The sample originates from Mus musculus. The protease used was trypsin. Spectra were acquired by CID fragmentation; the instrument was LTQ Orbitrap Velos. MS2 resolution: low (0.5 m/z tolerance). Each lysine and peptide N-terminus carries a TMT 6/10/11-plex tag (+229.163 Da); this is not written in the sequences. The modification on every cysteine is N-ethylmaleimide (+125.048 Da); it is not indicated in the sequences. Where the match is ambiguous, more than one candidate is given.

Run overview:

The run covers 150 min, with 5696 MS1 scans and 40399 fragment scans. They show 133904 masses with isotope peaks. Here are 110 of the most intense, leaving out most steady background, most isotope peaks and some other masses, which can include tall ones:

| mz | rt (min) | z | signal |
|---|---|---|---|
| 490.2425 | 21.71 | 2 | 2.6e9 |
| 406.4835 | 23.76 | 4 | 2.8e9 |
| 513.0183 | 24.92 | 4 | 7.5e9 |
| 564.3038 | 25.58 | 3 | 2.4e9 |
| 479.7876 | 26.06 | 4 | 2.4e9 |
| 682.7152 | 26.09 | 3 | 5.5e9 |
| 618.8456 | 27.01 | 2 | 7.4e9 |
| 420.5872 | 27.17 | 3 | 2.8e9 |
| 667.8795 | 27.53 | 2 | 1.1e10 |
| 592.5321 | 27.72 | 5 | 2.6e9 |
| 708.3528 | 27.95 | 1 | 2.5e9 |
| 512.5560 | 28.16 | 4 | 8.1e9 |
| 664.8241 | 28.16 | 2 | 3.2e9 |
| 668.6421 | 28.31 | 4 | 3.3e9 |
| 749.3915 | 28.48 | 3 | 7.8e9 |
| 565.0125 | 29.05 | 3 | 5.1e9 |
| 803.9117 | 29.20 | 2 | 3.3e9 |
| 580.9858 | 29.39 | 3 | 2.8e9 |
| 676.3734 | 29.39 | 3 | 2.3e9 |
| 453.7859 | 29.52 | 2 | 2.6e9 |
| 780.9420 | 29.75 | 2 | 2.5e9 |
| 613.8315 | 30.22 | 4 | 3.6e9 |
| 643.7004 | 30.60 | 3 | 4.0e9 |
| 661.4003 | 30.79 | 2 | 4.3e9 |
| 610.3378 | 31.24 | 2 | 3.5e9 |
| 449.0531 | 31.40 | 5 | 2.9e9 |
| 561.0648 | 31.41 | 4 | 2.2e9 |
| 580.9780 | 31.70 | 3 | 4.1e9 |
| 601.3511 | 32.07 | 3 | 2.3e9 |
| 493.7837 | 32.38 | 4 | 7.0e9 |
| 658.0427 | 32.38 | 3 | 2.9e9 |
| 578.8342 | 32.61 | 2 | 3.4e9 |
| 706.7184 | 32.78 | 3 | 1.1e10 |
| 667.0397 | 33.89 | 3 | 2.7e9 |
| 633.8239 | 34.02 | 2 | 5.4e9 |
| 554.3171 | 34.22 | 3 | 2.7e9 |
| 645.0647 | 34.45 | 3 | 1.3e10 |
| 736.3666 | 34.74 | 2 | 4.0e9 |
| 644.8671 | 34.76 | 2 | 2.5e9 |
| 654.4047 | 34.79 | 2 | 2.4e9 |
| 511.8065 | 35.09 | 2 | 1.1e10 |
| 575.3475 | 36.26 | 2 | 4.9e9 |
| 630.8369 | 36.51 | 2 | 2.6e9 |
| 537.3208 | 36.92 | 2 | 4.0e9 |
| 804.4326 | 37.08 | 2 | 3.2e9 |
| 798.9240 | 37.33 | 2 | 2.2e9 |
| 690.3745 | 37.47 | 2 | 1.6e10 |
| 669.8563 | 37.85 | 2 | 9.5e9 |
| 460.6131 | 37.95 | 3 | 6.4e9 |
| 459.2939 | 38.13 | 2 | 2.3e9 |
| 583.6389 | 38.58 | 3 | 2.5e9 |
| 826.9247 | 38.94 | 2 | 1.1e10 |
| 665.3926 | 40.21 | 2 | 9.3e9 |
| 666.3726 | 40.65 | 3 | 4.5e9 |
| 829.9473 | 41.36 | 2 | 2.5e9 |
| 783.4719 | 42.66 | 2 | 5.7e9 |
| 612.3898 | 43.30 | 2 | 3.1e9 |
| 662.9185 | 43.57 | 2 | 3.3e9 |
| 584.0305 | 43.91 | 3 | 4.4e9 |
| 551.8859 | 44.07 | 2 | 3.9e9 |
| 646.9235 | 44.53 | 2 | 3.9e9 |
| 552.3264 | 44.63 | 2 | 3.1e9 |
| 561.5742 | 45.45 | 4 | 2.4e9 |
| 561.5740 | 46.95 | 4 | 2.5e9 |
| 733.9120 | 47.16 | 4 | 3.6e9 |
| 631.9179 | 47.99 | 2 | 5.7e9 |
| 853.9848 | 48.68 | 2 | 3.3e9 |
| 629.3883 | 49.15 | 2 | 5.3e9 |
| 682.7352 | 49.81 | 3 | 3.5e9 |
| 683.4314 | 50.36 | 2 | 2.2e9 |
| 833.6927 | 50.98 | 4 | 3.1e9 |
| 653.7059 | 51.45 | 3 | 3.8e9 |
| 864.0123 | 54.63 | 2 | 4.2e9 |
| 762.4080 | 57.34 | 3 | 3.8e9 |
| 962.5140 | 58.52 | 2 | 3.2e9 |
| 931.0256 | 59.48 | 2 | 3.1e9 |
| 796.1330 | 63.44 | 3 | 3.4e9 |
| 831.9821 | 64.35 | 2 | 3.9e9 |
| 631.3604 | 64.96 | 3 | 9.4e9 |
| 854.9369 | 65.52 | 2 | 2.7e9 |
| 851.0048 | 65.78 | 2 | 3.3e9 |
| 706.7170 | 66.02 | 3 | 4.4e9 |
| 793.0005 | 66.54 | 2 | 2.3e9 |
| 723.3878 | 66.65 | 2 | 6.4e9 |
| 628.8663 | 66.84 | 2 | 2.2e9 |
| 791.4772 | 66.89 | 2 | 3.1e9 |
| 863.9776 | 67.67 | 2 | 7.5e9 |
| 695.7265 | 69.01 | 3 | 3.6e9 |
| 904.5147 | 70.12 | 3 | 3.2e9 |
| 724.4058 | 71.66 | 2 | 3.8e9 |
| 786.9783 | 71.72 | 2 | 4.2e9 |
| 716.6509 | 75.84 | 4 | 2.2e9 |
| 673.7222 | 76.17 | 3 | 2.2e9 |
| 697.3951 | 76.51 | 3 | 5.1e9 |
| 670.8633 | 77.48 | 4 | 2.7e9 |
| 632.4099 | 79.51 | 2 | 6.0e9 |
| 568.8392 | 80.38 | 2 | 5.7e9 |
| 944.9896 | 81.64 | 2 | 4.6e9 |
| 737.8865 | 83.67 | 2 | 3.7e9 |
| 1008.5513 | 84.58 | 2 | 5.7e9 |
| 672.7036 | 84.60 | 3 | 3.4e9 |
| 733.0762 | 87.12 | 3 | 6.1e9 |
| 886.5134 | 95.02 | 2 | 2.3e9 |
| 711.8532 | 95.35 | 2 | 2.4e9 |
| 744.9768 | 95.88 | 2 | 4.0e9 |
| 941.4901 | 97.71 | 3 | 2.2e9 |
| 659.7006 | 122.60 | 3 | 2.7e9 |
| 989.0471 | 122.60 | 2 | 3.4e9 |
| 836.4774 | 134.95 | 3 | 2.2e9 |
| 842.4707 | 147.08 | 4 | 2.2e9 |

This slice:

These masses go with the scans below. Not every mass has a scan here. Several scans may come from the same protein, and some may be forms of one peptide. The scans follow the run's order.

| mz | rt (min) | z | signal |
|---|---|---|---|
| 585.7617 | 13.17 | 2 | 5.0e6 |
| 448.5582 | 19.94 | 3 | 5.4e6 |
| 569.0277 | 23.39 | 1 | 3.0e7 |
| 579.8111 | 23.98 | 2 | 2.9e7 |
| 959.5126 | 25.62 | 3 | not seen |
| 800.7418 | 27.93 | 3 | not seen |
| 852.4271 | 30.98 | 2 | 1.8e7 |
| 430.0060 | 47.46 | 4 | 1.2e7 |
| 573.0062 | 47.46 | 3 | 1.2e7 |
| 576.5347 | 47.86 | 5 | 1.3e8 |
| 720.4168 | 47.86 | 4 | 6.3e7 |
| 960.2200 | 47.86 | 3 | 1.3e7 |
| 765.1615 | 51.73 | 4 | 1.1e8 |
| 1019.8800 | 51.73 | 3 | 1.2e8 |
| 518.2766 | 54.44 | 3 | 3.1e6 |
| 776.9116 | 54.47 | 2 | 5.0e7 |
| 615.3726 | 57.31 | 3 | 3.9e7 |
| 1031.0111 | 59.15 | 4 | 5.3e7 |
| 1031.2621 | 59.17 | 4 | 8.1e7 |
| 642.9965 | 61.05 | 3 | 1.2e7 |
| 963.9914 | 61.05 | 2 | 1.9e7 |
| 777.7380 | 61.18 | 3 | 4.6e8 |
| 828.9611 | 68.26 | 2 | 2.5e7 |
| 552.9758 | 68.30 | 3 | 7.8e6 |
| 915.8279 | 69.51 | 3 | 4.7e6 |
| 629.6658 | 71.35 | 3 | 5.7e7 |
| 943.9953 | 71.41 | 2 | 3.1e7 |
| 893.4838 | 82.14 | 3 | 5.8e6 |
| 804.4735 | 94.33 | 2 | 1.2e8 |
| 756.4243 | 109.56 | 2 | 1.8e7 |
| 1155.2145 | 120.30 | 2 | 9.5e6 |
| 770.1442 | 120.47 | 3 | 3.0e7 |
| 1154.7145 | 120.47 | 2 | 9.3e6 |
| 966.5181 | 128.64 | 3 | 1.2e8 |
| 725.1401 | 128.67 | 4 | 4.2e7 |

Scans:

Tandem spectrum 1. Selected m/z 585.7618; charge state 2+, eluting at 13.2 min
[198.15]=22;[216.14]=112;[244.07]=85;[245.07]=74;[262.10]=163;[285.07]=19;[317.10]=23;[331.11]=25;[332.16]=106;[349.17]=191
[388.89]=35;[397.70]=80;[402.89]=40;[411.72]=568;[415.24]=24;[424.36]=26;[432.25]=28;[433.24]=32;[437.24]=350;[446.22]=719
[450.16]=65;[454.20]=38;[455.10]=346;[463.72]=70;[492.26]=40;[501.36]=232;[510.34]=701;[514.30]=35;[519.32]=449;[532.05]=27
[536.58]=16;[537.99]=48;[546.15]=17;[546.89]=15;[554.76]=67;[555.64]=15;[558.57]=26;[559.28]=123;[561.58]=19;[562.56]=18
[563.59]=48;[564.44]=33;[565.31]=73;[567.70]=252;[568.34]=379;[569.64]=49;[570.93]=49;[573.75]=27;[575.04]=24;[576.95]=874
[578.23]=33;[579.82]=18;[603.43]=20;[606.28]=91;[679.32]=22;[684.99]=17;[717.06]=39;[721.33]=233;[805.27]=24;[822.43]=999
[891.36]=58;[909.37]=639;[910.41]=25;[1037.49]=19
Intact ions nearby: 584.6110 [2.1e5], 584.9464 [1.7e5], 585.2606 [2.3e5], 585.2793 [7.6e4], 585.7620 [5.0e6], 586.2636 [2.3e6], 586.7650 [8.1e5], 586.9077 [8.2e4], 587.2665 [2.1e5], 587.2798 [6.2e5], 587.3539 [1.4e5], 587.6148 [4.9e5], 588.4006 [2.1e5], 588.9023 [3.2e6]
Ions assigned: 244.07 = y(2)-H2O; 262.10 = y(2); 331.11 = y(3)-H2O; 332.16 = y(3)-NH3; 349.17 = y(3); 432.25 = y(4)-H2O; 433.24 = y(4)-NH3; 450.16 = y(4); 492.26 = b(2); 565.31 = y(5); 576.95 = precursor-H2O²⁺; 578.23 = a(3); 606.28 = b(3); 679.32 = y(6); 721.33 = b(4); 805.27 = b(5)-NH3; 822.43 = b(5); 891.36 = b(6)-H2O; 909.37 = b(6); 910.41 = b(6) M+1; 1037.49 = b(7)
Suggested sequence: DFNDTSQD (99%)

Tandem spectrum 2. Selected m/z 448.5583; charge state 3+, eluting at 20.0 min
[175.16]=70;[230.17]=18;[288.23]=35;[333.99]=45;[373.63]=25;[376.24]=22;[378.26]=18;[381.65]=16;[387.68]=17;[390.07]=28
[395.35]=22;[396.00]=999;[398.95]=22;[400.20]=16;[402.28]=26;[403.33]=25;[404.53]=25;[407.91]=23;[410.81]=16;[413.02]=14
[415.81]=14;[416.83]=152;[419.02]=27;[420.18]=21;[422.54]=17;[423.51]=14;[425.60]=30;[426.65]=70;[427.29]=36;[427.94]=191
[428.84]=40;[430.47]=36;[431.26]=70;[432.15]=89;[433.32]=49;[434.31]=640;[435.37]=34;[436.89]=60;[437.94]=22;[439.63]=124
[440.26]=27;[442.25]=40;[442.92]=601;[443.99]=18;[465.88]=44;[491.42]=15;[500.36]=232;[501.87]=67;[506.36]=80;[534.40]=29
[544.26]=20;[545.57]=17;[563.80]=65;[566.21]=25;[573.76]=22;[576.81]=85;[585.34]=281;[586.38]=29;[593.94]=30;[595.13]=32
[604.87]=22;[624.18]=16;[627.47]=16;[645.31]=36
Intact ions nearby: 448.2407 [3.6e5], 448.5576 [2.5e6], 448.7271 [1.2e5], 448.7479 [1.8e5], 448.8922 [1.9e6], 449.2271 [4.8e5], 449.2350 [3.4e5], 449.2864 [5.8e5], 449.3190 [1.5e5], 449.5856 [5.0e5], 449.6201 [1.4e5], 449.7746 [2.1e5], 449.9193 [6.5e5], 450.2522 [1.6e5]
Ions assigned: none
Suggested sequence: not identified

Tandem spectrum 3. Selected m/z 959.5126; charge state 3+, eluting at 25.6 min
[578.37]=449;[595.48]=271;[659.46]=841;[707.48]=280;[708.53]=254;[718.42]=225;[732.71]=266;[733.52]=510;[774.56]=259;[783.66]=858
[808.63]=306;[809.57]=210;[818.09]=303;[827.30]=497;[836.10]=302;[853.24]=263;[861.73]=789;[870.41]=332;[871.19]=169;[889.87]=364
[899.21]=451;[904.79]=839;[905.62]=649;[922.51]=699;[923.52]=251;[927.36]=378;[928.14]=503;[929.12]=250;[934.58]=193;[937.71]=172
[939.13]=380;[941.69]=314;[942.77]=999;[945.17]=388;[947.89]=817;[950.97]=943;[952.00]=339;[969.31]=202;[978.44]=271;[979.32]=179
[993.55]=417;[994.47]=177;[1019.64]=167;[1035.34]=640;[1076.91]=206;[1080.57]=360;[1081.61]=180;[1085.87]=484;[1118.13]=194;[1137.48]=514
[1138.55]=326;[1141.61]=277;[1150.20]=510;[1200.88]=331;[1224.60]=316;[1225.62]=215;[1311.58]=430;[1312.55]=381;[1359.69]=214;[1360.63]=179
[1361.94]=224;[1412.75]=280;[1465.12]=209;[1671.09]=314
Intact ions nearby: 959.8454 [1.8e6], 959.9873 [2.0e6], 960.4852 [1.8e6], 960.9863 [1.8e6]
Ions assigned: 578.37 = y(3); 659.46 = b(8)²⁺; 707.48 = y(4); 774.56 = b(10)-H2O²⁺; 783.66 = b(10)²⁺; 808.63 = y(5); 827.30 = b(11)²⁺; 870.41 = b(12)²⁺; 899.21 = b(13)²⁺; 922.51 = y(6); 923.52 = y(6) M+1; 942.77 = b(14)²⁺; 993.55 = y(7); 994.47 = y(7) M+1; 1035.34 = b(16)²⁺; 1080.57 = y(8); 1081.61 = y(8) M+1; 1085.87 = b(17)²⁺; 1137.48 = y(9); 1138.55 = y(9) M+1; 1150.20 = b(18)²⁺; 1200.88 = b(19)²⁺; 1224.60 = y(10); 1225.62 = y(10) M+1; 1311.58 = y(11); 1312.55 = y(11) M+1; 1412.75 = y(12)
Suggested sequence: TKSENGLEFTSSGSANTETTK (99%)

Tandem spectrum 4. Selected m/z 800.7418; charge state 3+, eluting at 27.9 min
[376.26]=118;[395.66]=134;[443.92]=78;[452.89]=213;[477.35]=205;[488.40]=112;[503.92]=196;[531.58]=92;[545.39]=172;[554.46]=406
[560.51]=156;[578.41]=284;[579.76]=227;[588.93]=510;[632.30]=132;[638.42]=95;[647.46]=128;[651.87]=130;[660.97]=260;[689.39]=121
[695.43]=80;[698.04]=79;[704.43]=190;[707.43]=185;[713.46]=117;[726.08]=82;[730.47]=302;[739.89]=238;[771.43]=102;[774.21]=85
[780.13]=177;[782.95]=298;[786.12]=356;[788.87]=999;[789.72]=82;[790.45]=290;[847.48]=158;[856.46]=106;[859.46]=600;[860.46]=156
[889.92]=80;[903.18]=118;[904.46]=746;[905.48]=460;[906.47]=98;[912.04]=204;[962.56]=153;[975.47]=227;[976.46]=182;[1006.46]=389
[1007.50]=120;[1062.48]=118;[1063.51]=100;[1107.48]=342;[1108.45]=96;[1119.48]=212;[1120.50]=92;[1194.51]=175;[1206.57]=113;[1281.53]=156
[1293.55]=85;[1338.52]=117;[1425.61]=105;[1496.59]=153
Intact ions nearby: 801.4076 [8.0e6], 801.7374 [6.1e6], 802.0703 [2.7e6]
Against scan 3, the neutral mass is about 476.31 Da lighter. The peaks in common include that scan's y(3) and y(4). Moved by the same mass, divided by the ion's charge: that scan's b(17)²⁺ to 847.48 (b(15)²⁺ here), b(19)²⁺ to 962.56 (b(17)²⁺ here).
Ions assigned: 376.26 = y(1); 443.92 = y(6)-H2O²⁺; 452.89 = y(6)²⁺; 477.35 = y(2); 488.40 = y(7)²⁺; 554.46 = b(8)²⁺; 560.51 = y(9)²⁺; 578.41 = y(3); 588.93 = b(9)-H2O²⁺; 632.30 = b(10)-H2O²⁺; 647.46 = y(11)²⁺; 660.97 = b(11)-H2O²⁺; 698.04 = y(12)²⁺; 704.43 = b(12)-H2O²⁺; 707.43 = y(4); 713.46 = b(12)²⁺ or b(5)-NH3; 730.47 = b(5); 739.89 = b(13)-H2O²⁺; 771.43 = y(13)²⁺; 790.45 = y(5); 847.48 = b(15)²⁺; 859.46 = b(6); 860.46 = b(6) M+1; 904.46 = y(6); 905.48 = y(6) M+1; 912.04 = b(16)²⁺ or y(16)-H2O²⁺; 962.56 = b(17)²⁺; 975.47 = y(7); 1006.46 = b(7); 1007.50 = b(7) M+1; 1062.48 = y(8); 1063.51 = y(8) M+1; 1107.48 = b(8); 1108.45 = b(8) M+1; 1119.48 = y(9); 1120.50 = y(9) M+1; 1194.51 = b(9); 1206.57 = y(10); 1281.53 = b(10); 1293.55 = y(11); 1338.52 = b(11); 1425.61 = b(12); 1496.59 = b(13)
Suggested sequence: SENGLEFTSSGSANT[Dehydrated]ETTK (75%); SENGLEFTSSGSANTE[Dehydrated]TTK (15%)

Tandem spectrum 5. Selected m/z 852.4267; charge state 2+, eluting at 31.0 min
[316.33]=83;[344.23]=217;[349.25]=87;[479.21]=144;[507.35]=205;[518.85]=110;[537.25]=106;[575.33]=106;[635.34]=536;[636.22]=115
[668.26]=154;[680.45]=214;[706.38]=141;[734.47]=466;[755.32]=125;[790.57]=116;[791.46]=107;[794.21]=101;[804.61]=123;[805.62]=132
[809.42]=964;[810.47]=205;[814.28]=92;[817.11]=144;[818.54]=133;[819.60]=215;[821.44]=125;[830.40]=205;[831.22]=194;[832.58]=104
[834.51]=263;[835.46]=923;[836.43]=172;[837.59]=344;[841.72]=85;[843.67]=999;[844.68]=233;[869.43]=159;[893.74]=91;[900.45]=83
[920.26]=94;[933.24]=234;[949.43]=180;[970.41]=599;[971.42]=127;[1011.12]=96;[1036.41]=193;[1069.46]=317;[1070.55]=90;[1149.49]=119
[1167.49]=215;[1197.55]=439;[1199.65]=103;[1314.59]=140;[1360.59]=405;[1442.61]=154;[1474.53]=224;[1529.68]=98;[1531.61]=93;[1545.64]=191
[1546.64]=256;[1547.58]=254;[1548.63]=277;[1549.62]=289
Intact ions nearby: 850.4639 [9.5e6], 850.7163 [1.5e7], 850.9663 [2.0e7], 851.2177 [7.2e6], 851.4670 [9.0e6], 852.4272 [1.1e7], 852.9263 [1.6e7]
Ions assigned: 344.23 = b(1); 479.21 = a(2); 507.35 = b(2); 537.25 = y(5); 635.34 = b(3); 636.22 = b(3) M+1; 668.26 = y(6); 706.38 = a(4); 734.47 = b(4); 755.32 = y(7); 835.46 = b(5); 836.43 = b(5) M+1; 843.67 = precursor-H2O²⁺; 869.43 = y(8); 949.43 = b(6); 970.41 = y(9); 971.42 = y(9) M+1; 1036.41 = b(7); 1069.46 = y(10); 1070.55 = y(10) M+1; 1149.49 = b(8)-H2O; 1167.49 = b(8); 1197.55 = y(11); 1314.59 = b(9); 1360.59 = y(12); 1442.61 = b(11); 1529.68 = b(12)
Suggested sequence: NYQVTNSMFGASR (99%)

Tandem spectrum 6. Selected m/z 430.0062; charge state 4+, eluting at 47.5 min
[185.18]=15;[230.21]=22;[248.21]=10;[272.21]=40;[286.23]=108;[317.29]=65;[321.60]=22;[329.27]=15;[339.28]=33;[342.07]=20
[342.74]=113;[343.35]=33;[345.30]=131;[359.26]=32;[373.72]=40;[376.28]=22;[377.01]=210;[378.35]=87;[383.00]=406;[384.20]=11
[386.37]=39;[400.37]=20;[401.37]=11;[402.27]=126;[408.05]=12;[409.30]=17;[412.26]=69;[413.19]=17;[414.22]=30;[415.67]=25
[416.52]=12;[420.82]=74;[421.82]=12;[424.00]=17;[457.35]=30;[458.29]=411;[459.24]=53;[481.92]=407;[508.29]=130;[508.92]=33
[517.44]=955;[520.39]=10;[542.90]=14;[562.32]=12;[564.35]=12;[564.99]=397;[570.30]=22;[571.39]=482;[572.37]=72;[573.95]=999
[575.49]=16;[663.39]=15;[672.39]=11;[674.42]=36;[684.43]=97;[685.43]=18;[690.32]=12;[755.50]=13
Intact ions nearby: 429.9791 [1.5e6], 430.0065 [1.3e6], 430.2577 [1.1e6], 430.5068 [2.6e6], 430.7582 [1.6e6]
Ions assigned: 286.23 = b(3)²⁺; 342.74 = b(4)²⁺; 345.30 = b(1); 373.72 = y(6)²⁺; 377.01 = y(10)-H2O³⁺; 378.35 = b(5)²⁺; 383.00 = y(10)³⁺; 458.29 = b(2); 459.24 = b(2) M+1; 481.92 = y(8)²⁺; 508.29 = y(9)-H2O²⁺; 517.44 = y(9)²⁺; 564.99 = y(10)-H2O²⁺; 571.39 = b(3); 572.37 = b(3) M+1; 573.95 = y(10)²⁺; 684.43 = b(4); 685.43 = b(4) M+1
Suggested sequence: DIILATDLAHHLR (99%)

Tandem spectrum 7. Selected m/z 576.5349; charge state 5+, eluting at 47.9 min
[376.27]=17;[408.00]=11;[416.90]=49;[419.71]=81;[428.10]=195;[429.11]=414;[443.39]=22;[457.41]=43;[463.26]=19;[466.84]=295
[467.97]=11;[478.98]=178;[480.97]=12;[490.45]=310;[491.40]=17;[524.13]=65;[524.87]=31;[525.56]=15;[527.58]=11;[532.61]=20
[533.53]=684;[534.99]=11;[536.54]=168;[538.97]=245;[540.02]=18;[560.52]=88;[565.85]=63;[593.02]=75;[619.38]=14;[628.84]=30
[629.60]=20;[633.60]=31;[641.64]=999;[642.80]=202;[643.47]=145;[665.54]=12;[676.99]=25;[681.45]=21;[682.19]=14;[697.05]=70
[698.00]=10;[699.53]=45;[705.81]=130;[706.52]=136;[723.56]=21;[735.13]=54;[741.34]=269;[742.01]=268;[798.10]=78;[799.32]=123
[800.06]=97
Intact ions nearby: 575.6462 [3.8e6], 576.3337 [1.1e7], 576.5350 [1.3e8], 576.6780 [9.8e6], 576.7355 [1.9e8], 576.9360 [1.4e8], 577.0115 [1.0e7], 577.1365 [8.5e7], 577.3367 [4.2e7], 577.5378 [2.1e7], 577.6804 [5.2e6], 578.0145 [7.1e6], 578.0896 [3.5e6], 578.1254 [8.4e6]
Ions assigned: 416.90 = b(3)²⁺; 428.10 = y(10)³⁺; 443.39 = y(6)²⁺; 478.98 = y(7)²⁺; 533.53 = b(10)³⁺; 536.54 = y(8)²⁺; 538.97 = b(5)²⁺; 593.02 = y(9)²⁺; 641.64 = y(10)²⁺; 699.53 = b(8)²⁺; 705.81 = y(11)²⁺; 735.13 = b(9)²⁺; 741.34 = y(12)²⁺; 798.10 = y(13)²⁺; 799.32 = b(10)²⁺
Suggested sequence: MKNPFAHLAEPLDAAQPGKR (99%)

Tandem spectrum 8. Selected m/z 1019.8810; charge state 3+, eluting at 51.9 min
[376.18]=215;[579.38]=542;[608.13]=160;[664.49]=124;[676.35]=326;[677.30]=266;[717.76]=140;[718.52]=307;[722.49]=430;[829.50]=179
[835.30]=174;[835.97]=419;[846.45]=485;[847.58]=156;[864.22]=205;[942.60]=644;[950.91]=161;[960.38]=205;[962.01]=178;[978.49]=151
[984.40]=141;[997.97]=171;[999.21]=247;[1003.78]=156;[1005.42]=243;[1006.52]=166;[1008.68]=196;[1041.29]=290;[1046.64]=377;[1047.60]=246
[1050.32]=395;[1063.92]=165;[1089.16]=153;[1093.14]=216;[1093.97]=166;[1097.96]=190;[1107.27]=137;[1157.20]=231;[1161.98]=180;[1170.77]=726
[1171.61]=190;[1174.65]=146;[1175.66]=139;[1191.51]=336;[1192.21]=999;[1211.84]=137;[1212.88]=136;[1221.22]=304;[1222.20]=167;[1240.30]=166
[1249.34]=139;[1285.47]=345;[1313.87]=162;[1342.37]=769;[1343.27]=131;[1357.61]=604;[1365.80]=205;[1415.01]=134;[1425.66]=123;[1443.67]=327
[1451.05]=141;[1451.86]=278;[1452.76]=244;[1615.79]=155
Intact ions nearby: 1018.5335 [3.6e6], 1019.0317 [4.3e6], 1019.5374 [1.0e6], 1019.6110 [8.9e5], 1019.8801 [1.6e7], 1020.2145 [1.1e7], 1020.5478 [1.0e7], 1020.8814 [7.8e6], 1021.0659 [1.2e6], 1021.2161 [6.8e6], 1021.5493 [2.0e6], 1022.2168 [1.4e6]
Ions assigned: 376.18 = y(1); 579.38 = b(8)²⁺; 608.13 = b(9)²⁺; 676.35 = b(4); 718.52 = y(4); 722.49 = b(11)²⁺; 829.50 = y(5)-NH3; 835.30 = b(13)²⁺; 846.45 = y(5); 847.58 = y(5) M+1; 942.60 = b(15)²⁺; 950.91 = y(15)²⁺; 1046.64 = y(7); 1047.60 = y(7) M+1; 1050.32 = b(17)²⁺; 1063.92 = y(17)²⁺; 1170.77 = b(19)²⁺; 1174.65 = y(8); 1191.51 = y(19)²⁺; 1221.22 = b(20)²⁺; 1240.30 = y(20)-H2O²⁺; 1249.34 = y(20)²⁺; 1285.47 = b(21)²⁺; 1313.87 = y(21)²⁺; 1357.61 = y(22)²⁺; 1425.66 = b(11)-H2O; 1443.67 = b(11)
Suggested sequence: DSEDRVPEGQTPETLQSLQTQLK (99%)

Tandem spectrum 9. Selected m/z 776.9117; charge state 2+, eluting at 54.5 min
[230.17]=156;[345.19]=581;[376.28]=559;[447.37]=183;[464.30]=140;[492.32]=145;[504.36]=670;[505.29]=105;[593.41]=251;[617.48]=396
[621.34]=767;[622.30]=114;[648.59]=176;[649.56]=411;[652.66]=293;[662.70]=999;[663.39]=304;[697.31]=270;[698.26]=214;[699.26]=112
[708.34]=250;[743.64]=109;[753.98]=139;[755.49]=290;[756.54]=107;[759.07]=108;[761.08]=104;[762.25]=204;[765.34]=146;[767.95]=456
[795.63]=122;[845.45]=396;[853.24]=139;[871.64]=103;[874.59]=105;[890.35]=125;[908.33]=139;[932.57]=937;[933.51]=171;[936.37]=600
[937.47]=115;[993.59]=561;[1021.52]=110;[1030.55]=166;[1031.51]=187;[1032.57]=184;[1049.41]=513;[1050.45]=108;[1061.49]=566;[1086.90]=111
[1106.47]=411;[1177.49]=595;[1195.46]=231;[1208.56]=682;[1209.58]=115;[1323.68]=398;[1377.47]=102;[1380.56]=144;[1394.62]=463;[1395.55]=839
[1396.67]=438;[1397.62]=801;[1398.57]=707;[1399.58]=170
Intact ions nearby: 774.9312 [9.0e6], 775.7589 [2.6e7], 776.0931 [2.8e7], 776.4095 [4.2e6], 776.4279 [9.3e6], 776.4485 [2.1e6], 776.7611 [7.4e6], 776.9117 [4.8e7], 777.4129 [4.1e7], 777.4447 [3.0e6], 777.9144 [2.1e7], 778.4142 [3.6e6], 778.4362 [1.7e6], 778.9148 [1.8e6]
Ions assigned: 345.19 = b(1); 376.28 = y(1); 447.37 = y(2); 464.30 = a(2); 492.32 = b(2); 504.36 = y(3); 505.29 = y(3) M+1; 593.41 = a(3); 617.48 = y(4); 621.34 = b(3); 622.30 = b(3) M+1; 708.34 = b(4); 767.95 = precursor-H2O²⁺; 845.45 = y(5); 908.33 = a(5); 932.57 = y(6); 933.51 = y(6) M+1; 936.37 = b(5); 937.47 = b(5) M+1; 1031.51 = b(6)-H2O; 1049.41 = b(6); 1050.45 = b(6) M+1; 1061.49 = y(7); 1106.47 = b(7); 1177.49 = b(8); 1208.56 = y(8); 1209.58 = y(8) M+1
Suggested sequence: DFESCLGAK (99%)

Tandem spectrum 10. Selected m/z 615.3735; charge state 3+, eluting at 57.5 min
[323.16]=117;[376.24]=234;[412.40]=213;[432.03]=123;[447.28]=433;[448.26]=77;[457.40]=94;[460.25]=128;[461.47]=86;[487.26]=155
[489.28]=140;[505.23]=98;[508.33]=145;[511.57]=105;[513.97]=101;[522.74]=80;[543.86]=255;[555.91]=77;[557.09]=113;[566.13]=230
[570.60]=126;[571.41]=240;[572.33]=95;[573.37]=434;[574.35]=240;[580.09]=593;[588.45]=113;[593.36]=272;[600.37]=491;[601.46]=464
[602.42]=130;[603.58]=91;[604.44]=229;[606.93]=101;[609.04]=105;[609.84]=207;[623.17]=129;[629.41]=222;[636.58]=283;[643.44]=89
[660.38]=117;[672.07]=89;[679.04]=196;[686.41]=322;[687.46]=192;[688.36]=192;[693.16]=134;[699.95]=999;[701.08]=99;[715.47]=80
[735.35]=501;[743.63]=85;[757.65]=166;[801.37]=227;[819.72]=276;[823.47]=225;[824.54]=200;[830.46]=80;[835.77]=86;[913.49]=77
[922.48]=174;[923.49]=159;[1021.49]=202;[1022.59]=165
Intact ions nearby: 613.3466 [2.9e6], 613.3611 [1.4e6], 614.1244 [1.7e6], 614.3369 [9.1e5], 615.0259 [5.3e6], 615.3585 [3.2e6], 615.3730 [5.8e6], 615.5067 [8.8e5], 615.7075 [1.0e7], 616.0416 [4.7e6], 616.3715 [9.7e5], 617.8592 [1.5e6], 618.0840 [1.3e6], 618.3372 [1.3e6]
Ions assigned: 412.40 = y(7)²⁺; 460.25 = y(4); 487.26 = b(2); 573.37 = y(5); 580.09 = b(8)²⁺; 600.37 = b(3); 636.58 = b(9)²⁺; 686.41 = y(6); 693.16 = b(10)²⁺; 743.63 = b(11)²⁺; 823.47 = y(7); 922.48 = b(6) or y(8); 1021.49 = b(7); 1022.59 = b(7) M+1
Suggested sequence: QELPPQVHLLTLAR (99%)

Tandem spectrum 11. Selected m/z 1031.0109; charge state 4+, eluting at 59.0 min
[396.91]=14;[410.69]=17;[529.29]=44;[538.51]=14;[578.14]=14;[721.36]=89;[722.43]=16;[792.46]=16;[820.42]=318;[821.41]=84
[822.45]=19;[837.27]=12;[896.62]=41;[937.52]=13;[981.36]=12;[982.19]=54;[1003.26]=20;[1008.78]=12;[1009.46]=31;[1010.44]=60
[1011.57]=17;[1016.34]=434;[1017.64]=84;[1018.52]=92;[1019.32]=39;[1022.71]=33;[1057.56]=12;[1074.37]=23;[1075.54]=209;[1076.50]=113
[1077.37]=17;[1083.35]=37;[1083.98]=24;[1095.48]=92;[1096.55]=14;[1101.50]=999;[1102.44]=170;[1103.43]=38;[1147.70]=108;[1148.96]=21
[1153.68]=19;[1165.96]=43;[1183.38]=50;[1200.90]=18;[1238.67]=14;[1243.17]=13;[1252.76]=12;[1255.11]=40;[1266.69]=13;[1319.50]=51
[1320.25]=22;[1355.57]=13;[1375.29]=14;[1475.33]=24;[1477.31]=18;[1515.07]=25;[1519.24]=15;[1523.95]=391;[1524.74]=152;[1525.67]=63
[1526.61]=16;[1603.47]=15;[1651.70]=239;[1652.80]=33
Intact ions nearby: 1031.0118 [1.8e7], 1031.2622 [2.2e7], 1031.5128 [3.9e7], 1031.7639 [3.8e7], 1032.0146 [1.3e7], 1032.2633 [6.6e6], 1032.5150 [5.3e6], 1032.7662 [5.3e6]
Ions assigned: 721.36 = b(5); 722.43 = b(5) M+1; 820.42 = b(6); 821.41 = b(6) M+1; 896.62 = y(18)²⁺; 1009.46 = y(20)-H2O²⁺; 1016.34 = y(30)³⁺; 1018.52 = y(20)²⁺; 1075.54 = b(9); 1076.50 = b(9) M+1; 1101.50 = y(33)³⁺; 1147.70 = y(22)²⁺; 1183.38 = y(23)²⁺; 1255.11 = y(25)²⁺; 1475.33 = y(29)²⁺; 1523.95 = y(30)²⁺ or y(14); 1651.70 = y(33)²⁺ or b(15)-H2O
Suggested sequence: SPSYGVPSAPPTLEGSAEEPFPGGGEGPRPGPSSEQLNR (90%)

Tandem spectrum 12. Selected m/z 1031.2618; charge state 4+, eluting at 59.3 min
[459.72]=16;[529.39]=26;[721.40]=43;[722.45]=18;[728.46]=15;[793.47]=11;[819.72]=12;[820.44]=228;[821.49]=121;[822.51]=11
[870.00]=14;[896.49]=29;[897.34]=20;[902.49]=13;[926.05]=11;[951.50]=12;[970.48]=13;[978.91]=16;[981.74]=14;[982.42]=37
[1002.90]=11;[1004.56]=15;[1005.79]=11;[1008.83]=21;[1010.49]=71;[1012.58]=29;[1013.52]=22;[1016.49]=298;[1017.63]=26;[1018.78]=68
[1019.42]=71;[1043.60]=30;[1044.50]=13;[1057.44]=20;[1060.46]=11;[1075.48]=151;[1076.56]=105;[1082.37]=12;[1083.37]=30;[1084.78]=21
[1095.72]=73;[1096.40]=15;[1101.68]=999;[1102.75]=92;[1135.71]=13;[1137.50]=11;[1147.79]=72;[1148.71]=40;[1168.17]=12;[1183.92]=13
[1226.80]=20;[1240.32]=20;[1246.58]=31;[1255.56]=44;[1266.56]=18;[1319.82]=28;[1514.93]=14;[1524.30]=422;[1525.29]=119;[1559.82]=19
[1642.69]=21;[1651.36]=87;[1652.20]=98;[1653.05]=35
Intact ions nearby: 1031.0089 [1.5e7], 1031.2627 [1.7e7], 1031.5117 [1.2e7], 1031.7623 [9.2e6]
Ions assigned: 721.40 = b(5); 722.45 = b(5) M+1; 820.44 = b(6); 821.49 = b(6) M+1; 896.49 = y(18)²⁺; 1016.49 = y(30)³⁺; 1018.78 = y(20)²⁺; 1043.60 = b(19)²⁺; 1075.48 = b(9); 1076.56 = b(9) M+1; 1084.78 = y(10); 1101.68 = y(33)³⁺; 1147.79 = y(22)²⁺; 1255.56 = y(25)²⁺; 1651.36 = y(33)²⁺
Suggested sequence: SPSYGVPSAPPTLEGSAEEPFPGGGEGPRPGPSSEQLNR via the M+1 peak (85%)

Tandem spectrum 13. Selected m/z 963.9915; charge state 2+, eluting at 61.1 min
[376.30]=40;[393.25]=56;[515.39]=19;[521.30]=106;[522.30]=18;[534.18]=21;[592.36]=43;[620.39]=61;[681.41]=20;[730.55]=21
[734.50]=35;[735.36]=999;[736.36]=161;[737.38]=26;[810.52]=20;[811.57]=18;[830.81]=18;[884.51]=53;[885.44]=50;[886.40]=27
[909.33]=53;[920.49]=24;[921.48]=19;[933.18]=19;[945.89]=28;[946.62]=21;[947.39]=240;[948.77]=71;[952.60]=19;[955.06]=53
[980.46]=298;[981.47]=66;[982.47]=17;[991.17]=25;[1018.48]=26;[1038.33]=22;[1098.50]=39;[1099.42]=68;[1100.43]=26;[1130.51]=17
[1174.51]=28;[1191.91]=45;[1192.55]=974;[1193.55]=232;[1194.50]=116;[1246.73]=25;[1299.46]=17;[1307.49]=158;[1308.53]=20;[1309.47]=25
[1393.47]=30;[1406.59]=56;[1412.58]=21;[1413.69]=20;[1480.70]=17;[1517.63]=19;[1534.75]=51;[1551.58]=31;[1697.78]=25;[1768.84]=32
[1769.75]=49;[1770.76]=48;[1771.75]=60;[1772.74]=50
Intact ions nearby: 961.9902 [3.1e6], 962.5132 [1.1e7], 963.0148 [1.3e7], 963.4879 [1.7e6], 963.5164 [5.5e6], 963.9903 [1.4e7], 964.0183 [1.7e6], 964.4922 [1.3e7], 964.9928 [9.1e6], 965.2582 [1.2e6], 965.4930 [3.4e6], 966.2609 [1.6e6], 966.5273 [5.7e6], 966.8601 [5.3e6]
Ions assigned: 376.30 = y(1); 393.25 = b(1); 521.30 = b(2); 522.30 = b(2) M+1; 534.18 = y(3); 592.36 = a(3); 620.39 = b(3); 681.41 = y(4); 735.36 = b(4); 736.36 = b(4) M+1; 909.33 = y(5); 947.39 = b(6); 955.06 = precursor-H2O²⁺; 980.46 = y(6); 981.47 = y(6) M+1; 1018.48 = b(7); 1174.51 = y(8)-H2O; 1192.55 = y(8); 1193.55 = y(8) M+1; 1307.49 = y(9); 1308.53 = y(9) M+1; 1393.47 = b(9); 1406.59 = y(10); 1480.70 = b(10); 1534.75 = y(11); 1551.58 = b(11)
Suggested sequence: YQVDPDACFSAK (99%)

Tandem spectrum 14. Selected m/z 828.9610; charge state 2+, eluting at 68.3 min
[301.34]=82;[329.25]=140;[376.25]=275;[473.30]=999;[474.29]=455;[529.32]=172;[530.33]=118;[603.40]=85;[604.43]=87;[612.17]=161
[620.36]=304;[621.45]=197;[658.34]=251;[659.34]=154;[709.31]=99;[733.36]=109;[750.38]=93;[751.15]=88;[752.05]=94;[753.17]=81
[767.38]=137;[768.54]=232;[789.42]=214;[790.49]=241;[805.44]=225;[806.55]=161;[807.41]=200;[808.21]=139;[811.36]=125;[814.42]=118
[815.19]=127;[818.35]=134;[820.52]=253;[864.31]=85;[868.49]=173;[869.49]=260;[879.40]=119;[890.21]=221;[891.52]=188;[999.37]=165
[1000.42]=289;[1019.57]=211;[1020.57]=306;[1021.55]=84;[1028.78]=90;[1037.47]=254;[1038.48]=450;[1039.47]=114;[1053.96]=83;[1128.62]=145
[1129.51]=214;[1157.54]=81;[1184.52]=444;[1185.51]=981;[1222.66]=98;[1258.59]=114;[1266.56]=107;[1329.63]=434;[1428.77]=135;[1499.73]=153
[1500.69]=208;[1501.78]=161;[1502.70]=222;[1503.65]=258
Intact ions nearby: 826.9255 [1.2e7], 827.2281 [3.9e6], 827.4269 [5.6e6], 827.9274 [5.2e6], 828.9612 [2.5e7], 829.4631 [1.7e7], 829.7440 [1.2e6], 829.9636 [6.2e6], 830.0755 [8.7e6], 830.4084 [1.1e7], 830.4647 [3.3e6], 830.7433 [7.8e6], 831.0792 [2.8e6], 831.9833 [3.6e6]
Ions assigned: 301.34 = a(1); 329.25 = b(1); 376.25 = y(1); 473.30 = y(2); 529.32 = b(3); 620.36 = y(3); 658.34 = b(4); 750.38 = y(4)-NH3; 767.38 = y(4); 789.42 = b(5); 868.49 = y(5); 1019.57 = b(7)-H2O; 1037.47 = b(7); 1128.62 = y(7); 1184.52 = b(8)
Suggested sequence: VAEEMTFFPK (99%)

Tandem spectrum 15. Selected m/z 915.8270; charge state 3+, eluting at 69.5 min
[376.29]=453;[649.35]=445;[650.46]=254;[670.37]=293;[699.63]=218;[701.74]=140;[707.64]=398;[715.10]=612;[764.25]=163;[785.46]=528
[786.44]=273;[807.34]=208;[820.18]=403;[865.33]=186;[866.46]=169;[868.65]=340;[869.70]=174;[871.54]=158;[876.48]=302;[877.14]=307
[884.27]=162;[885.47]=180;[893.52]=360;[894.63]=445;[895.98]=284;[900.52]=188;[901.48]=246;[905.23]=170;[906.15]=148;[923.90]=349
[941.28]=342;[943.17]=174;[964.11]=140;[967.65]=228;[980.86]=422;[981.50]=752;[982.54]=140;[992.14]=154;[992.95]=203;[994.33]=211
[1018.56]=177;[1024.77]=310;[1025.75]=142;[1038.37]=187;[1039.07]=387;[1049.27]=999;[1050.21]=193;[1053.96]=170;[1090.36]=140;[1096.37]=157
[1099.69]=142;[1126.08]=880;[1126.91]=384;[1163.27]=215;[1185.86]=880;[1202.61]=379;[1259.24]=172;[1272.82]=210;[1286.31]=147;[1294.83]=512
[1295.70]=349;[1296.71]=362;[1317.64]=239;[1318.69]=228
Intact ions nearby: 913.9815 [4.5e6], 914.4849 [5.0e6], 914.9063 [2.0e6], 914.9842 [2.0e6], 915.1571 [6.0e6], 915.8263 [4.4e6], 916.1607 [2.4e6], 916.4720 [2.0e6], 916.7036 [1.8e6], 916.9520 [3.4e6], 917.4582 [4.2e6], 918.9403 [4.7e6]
Ions assigned: 376.29 = y(1); 649.35 = y(4); 670.37 = b(4); 715.10 = b(11)²⁺; 764.25 = y(5) or y(19)³⁺; 785.46 = b(5); 786.44 = b(5) M+1; 820.18 = b(13)²⁺; 865.33 = y(6); 876.48 = b(14)²⁺; 900.52 = b(6); 923.90 = y(15)²⁺; 941.28 = b(15)²⁺; 981.50 = y(16)²⁺; 994.33 = y(7); 1049.27 = b(17)²⁺; 1096.37 = y(18)²⁺; 1099.69 = b(18)²⁺; 1185.86 = b(20)²⁺; 1317.64 = y(10); 1318.69 = y(10) M+1
Suggested sequence: LLVDDDRGVSEPLLETDTGDK (99%)

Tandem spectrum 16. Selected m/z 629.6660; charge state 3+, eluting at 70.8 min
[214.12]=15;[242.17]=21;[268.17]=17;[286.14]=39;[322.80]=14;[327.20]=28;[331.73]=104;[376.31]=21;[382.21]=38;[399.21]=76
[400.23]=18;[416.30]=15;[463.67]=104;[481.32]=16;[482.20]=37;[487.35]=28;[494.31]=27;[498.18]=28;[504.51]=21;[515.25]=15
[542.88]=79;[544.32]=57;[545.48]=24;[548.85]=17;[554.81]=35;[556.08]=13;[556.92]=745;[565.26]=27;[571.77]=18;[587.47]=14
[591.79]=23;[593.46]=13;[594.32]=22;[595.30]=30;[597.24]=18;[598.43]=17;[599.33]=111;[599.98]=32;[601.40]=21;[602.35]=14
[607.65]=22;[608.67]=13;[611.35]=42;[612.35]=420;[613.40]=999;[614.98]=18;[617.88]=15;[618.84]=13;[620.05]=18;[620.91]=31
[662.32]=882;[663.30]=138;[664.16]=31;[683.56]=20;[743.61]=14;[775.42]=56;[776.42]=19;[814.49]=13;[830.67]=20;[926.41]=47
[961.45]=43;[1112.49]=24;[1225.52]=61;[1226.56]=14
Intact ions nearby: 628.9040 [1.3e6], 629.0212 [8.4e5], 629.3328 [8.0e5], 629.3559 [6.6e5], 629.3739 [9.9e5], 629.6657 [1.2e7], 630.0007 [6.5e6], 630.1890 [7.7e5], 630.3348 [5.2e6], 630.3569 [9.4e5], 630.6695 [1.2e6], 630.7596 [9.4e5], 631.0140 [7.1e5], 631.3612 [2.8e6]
Ions assigned: 331.73 = y(6)²⁺; 399.21 = b(5)²⁺; 463.67 = b(6)²⁺; 482.20 = b(2); 494.31 = y(4); 556.92 = b(7)²⁺; 565.26 = y(5); 611.35 = b(3)-H2O; 613.40 = b(8)²⁺; 620.91 = y(11)-H2O²⁺; 662.32 = y(6); 663.30 = y(6) M+1; 775.42 = y(7); 776.42 = y(7) M+1; 926.41 = b(6); 961.45 = y(8); 1112.49 = b(7); 1225.52 = b(8); 1226.56 = b(8) M+1
Suggested sequence: HDFPAEWIPATFAR (99%)

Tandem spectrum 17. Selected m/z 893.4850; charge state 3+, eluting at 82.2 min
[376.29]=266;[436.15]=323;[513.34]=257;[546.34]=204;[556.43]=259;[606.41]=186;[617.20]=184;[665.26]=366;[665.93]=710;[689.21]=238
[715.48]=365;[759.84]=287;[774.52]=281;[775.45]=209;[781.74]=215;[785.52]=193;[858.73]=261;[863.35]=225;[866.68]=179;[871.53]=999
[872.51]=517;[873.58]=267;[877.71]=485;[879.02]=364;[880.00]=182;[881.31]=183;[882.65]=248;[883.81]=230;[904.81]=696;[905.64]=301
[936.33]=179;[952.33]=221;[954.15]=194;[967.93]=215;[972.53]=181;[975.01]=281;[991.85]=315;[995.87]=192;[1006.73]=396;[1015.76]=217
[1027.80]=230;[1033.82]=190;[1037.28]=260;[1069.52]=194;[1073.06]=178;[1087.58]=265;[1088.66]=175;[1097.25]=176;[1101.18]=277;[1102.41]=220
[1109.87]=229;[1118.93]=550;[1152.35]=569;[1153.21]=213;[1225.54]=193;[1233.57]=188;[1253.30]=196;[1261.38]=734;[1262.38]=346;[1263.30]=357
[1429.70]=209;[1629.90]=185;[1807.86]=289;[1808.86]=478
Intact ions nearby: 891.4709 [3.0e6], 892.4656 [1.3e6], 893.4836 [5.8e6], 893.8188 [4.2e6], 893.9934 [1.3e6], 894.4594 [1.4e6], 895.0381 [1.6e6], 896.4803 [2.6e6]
Ions assigned: 376.29 = y(1); 436.15 = y(6)²⁺; 513.34 = b(3); 546.34 = y(3); 665.26 = b(10)²⁺; 774.52 = y(5); 871.53 = y(6); 872.51 = y(6) M+1; 904.81 = b(14)²⁺; 972.53 = y(7); 1015.76 = b(7); 1069.52 = y(8)-H2O; 1087.58 = y(8); 1088.66 = y(8) M+1; 1152.35 = b(19)²⁺; 1233.57 = y(9)-NH3; 1807.86 = b(14)
Suggested sequence: GLLPNQYGQEVYDTPPMAVK (90%)

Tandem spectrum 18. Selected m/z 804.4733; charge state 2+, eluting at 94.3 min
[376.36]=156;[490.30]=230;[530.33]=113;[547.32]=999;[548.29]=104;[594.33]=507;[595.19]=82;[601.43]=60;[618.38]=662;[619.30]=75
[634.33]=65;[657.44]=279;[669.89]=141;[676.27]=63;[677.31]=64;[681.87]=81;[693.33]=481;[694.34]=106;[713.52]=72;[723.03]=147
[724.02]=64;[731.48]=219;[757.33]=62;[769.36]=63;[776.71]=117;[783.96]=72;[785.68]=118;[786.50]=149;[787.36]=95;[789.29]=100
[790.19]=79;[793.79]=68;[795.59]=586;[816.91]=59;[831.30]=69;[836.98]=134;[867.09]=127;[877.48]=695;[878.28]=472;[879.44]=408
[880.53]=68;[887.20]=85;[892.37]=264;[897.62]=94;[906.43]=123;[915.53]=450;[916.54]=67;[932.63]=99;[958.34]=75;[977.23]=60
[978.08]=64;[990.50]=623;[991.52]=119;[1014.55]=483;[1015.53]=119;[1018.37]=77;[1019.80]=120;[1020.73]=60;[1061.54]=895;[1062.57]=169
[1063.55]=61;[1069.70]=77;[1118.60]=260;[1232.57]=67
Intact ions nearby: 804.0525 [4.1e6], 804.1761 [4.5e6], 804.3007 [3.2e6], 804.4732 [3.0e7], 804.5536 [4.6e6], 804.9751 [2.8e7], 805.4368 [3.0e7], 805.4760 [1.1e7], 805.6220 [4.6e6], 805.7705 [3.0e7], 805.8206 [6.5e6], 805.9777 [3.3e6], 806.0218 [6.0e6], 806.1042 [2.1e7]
Ions assigned: 376.36 = y(1); 490.30 = b(2); 618.38 = y(3); 713.52 = y(4)-H2O; 731.48 = y(4); 795.59 = precursor-H2O²⁺; 877.48 = b(5); 878.28 = b(5) M+1; 990.50 = b(6); 991.52 = b(6) M+1; 1118.60 = y(7); 1232.57 = b(8)
Suggested sequence: LFEEEIELK (40%)

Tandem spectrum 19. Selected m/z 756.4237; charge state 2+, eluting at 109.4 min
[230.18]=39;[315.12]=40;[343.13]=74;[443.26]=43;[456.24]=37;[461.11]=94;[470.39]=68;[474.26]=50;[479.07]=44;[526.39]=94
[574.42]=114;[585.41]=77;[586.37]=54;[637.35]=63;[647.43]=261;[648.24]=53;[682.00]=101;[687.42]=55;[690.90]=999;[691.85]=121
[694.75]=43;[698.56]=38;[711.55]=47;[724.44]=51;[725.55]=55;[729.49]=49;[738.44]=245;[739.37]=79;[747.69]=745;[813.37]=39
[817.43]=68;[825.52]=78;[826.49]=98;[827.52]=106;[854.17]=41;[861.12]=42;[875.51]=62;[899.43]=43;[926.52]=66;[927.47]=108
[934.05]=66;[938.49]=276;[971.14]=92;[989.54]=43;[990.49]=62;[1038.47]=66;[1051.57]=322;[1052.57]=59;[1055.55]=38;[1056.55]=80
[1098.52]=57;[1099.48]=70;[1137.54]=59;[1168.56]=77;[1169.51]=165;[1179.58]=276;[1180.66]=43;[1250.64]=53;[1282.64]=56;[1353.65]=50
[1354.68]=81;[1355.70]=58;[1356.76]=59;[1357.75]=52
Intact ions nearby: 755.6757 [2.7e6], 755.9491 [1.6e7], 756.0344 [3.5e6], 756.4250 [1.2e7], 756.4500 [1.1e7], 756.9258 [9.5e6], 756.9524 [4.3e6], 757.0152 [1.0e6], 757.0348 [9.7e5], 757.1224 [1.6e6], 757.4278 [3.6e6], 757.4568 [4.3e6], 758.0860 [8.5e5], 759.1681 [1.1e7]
Ions assigned: 315.12 = y(3)-H2O; 443.26 = y(4)-H2O; 456.24 = b(2)-H2O; 461.11 = y(4); 474.26 = b(2); 574.42 = y(5); 637.35 = b(3); 687.42 = y(6); 724.44 = b(4); 747.69 = precursor-H2O²⁺; 825.52 = b(5); 875.51 = y(8); 938.49 = b(6); 1038.47 = y(9); 1051.57 = b(7); 1052.57 = b(7) M+1; 1179.58 = b(8); 1180.66 = b(8) M+1
Suggested sequence: MIYSTLLQNSI (98%)

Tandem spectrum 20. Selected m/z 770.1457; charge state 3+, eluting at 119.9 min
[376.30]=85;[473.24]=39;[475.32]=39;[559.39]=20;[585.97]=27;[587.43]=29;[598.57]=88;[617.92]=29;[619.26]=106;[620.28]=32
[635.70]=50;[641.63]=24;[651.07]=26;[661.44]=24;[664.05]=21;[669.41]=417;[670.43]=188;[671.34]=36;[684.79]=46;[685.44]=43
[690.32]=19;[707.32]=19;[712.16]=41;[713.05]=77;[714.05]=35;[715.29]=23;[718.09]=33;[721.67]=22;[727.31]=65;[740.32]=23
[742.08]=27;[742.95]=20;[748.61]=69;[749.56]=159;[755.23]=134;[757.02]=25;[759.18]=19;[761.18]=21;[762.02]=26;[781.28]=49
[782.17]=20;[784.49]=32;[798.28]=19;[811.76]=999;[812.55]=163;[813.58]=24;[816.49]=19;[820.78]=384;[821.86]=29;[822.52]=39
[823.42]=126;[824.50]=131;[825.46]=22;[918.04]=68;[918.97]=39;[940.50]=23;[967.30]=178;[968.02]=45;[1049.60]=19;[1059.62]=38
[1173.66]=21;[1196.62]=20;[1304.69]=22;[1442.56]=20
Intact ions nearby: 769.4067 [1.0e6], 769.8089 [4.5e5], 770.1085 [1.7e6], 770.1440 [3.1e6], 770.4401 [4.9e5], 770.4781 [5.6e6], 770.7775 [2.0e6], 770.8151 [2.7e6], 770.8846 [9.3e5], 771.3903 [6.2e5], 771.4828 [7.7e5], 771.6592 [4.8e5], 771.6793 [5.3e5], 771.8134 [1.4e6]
Ions assigned: 376.30 = y(1); 473.24 = y(2); 585.97 = b(9)²⁺; 669.41 = y(4); 670.43 = y(4) M+1; 755.23 = b(13)-H2O²⁺; 811.76 = b(14)-H2O²⁺; 820.78 = b(14)²⁺; 940.50 = y(7); 967.30 = b(17)²⁺ or y(17)-H2O²⁺
Suggested sequence: QMLSTPGIIVVGTIPVPK (90%)

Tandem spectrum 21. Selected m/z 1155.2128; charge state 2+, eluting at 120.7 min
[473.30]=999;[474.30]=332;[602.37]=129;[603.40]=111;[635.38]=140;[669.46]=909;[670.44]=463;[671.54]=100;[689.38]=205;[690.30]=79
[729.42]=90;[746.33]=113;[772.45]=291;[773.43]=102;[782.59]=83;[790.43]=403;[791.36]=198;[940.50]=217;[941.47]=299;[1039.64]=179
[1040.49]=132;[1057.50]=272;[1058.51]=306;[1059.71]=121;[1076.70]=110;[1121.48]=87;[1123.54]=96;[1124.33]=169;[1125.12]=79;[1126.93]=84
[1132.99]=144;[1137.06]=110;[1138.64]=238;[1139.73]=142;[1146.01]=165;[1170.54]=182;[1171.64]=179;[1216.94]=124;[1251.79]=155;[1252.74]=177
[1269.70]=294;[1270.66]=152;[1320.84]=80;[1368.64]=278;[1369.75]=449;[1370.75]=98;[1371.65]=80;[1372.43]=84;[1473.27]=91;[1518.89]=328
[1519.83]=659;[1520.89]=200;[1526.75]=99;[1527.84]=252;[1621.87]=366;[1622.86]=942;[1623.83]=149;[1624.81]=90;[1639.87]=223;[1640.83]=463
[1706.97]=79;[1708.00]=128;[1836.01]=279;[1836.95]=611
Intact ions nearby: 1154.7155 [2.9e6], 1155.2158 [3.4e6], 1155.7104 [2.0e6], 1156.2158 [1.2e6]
Ions assigned: 473.30 = y(2); 474.30 = y(2) M+1; 602.37 = b(3); 669.46 = y(4); 670.44 = y(4) M+1; 689.38 = b(4); 690.30 = b(4) M+1; 772.45 = b(5)-H2O; 773.43 = b(5)-H2O M+1; 782.59 = y(5); 790.43 = b(5); 791.36 = b(5) M+1; 940.50 = y(7); 1039.64 = y(8); 1057.50 = b(8); 1138.64 = y(9); 1139.73 = y(9) M+1; 1170.54 = b(9); 1251.79 = y(10); 1252.74 = b(10)-NH3; 1269.70 = b(10); 1270.66 = b(10) M+1; 1368.64 = b(11); 1518.89 = y(13); 1526.75 = b(13); 1621.87 = b(14)-H2O; 1622.86 = b(14)-NH3; 1623.83 = b(14)-NH3 M+1; 1639.87 = b(14); 1706.97 = y(15); 1836.01 = b(16)
Suggested sequence: QMLSTPGIIVVGTIPVPK via the M+1 peak (99%)

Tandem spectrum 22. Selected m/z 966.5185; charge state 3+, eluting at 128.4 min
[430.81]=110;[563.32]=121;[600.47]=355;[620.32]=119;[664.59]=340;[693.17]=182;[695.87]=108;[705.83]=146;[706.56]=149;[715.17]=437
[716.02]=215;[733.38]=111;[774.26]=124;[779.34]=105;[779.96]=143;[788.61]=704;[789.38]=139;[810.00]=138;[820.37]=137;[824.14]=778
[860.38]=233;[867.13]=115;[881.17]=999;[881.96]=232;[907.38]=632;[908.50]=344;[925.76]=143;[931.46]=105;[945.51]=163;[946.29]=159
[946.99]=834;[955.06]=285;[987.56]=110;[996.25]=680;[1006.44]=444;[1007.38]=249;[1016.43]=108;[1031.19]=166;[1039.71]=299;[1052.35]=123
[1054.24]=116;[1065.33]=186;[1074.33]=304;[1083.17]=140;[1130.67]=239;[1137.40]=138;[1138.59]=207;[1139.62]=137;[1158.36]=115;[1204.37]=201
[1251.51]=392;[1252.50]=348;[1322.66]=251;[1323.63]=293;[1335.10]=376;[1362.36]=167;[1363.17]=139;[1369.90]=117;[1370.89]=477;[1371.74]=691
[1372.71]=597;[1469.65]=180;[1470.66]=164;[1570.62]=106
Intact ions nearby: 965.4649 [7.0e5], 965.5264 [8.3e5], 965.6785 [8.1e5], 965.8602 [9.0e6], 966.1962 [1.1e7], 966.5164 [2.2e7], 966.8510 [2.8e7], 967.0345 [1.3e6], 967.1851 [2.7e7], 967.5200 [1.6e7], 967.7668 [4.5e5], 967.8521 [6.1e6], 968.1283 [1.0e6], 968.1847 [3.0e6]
Ions assigned: 430.81 = b(4)²⁺; 563.32 = y(5); 600.47 = b(7)²⁺; 620.32 = y(6); 664.59 = b(8)²⁺; 715.17 = b(9)²⁺; 733.38 = y(7); 788.61 = b(10)²⁺; 820.37 = y(8); 824.14 = b(11)²⁺; 860.38 = b(4); 881.17 = b(12)²⁺; 907.38 = y(9); 908.50 = y(9) M+1; 946.99 = b(13)²⁺; 996.25 = b(14)²⁺; 1006.44 = y(10); 1007.38 = y(10) M+1; 1039.71 = b(15)²⁺; 1083.17 = b(16)²⁺; 1130.67 = b(17)-H2O²⁺; 1137.40 = y(11); 1251.51 = y(12); 1252.50 = y(12) M+1; 1322.66 = y(13); 1362.36 = b(22)²⁺; 1469.65 = y(14); 1470.66 = y(14) M+1; 1570.62 = y(15)
Suggested sequence: GSEKPLEQTFANMVSSLGSGMIR (99%)

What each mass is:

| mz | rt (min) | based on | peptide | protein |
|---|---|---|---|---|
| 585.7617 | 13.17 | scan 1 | DFNDTSQD | Aco1 |
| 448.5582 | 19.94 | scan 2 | unassigned | - |
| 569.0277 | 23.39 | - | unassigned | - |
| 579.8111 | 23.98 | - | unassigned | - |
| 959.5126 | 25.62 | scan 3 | TKSENGLEFTSSGSANTETTK | Vdac1 |
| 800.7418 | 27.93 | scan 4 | SENGLEFTSSGSANT[Dehydrated]ETTK (site uncertain) | Vdac1 |
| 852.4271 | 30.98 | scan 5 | NYQVTNSMFGASR | Cnot2 |
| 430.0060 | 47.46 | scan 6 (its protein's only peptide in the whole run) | DIILATDLAHHLR | Pde2a (rests on one peptide) |
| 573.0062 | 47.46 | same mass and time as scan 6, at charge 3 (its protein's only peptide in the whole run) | DIILATDLAHHLR | Pde2a (rests on one peptide) |
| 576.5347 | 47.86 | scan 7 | MKNPFAHLAEPLDAAQPGKR | Aco1 |
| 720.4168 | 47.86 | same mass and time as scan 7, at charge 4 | MKNPFAHLAEPLDAAQPGKR | Aco1 |
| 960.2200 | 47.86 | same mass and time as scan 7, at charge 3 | MKNPFAHLAEPLDAAQPGKR | Aco1 |
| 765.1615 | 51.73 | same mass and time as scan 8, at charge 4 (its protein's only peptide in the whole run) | DSEDRVPEGQTPETLQSLQTQLK | Angptl4 (rests on one peptide) |
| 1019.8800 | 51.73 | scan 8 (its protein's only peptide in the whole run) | DSEDRVPEGQTPETLQSLQTQLK | Angptl4 (rests on one peptide) |
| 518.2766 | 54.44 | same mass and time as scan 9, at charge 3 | DFESCLGAK | Aco1 |
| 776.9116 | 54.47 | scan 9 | DFESCLGAK | Aco1 |
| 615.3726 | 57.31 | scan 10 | QELPPQVHLLTLAR | Man2b1 |
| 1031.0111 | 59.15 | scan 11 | SPSYGVPSAPPTLEGSAEEPFPGGGEGPRPGPSSEQLNR | Slc25a46 |
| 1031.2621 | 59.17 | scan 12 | SPSYGVPSAPPTLEGSAEEPFPGGGEGPRPGPSSEQLNR via the M+1 peak | Slc25a46 |
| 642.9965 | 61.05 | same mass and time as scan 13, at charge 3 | YQVDPDACFSAK | Vdac1 |
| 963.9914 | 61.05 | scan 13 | YQVDPDACFSAK | Vdac1 |
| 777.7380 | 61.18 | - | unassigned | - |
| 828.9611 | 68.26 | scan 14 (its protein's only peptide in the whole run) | VAEEMTFFPK | Tor1a (rests on one peptide) |
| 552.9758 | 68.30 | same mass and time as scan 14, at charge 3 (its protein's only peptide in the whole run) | VAEEMTFFPK | Tor1a (rests on one peptide) |
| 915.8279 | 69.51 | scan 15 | LLVDDDRGVSEPLLETDTGDK | Man2b1 |
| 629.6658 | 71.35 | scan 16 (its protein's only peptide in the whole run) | HDFPAEWIPATFAR | Mfsd5 (rests on one peptide) |
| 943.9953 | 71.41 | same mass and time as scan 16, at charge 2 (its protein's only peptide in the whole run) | HDFPAEWIPATFAR | Mfsd5 (rests on one peptide) |
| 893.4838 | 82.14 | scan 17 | GLLPNQYGQEVYDTPPMAVK | Bcar1 |
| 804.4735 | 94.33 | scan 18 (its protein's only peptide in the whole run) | LFEEEIELK (only a guess) | Gpatch3, if the peptide is right (rests on one peptide) |
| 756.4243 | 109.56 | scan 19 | MIYSTLLQNSI | Slc25a46 |
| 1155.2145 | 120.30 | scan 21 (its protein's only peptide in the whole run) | QMLSTPGIIVVGTIPVPK via the M+1 peak | Ntpcr (rests on one peptide) |
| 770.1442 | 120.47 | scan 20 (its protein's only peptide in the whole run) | QMLSTPGIIVVGTIPVPK | Ntpcr (rests on one peptide) |
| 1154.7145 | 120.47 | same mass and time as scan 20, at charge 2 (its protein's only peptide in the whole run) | QMLSTPGIIVVGTIPVPK | Ntpcr (rests on one peptide) |
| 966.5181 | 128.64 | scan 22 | GSEKPLEQTFANMVSSLGSGMIR | Sacm1l |
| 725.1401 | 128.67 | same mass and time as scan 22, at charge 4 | GSEKPLEQTFANMVSSLGSGMIR | Sacm1l |

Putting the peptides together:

- Scans 1, 7 and 9: 3 peptides of Cytoplasmic aconitate hydratase (Aco1, P28271). These scans cover residues 1-20, 345-352 and 388-396 of its 889 residues.
- Scans 3, 4 and 13: 3 peptides of Non-selective voltage-gated ion channel VDAC1 (Vdac1, Q60932). These scans cover residues 46-66 and 238-249 of its 296 residues.
- Scans 10 and 15: 2 peptides of Lysosomal alpha-mannosidase (Man2b1, O09159). These scans cover residues 818-838 and 895-908 of its 1013 residues.
- Scans 11, 12 and 19: 2 peptides of Mitochondrial outer membrane protein SLC25A46 (Slc25a46, Q9CQS4). These scans cover residues 61-99 and 408-418 of its 418 residues.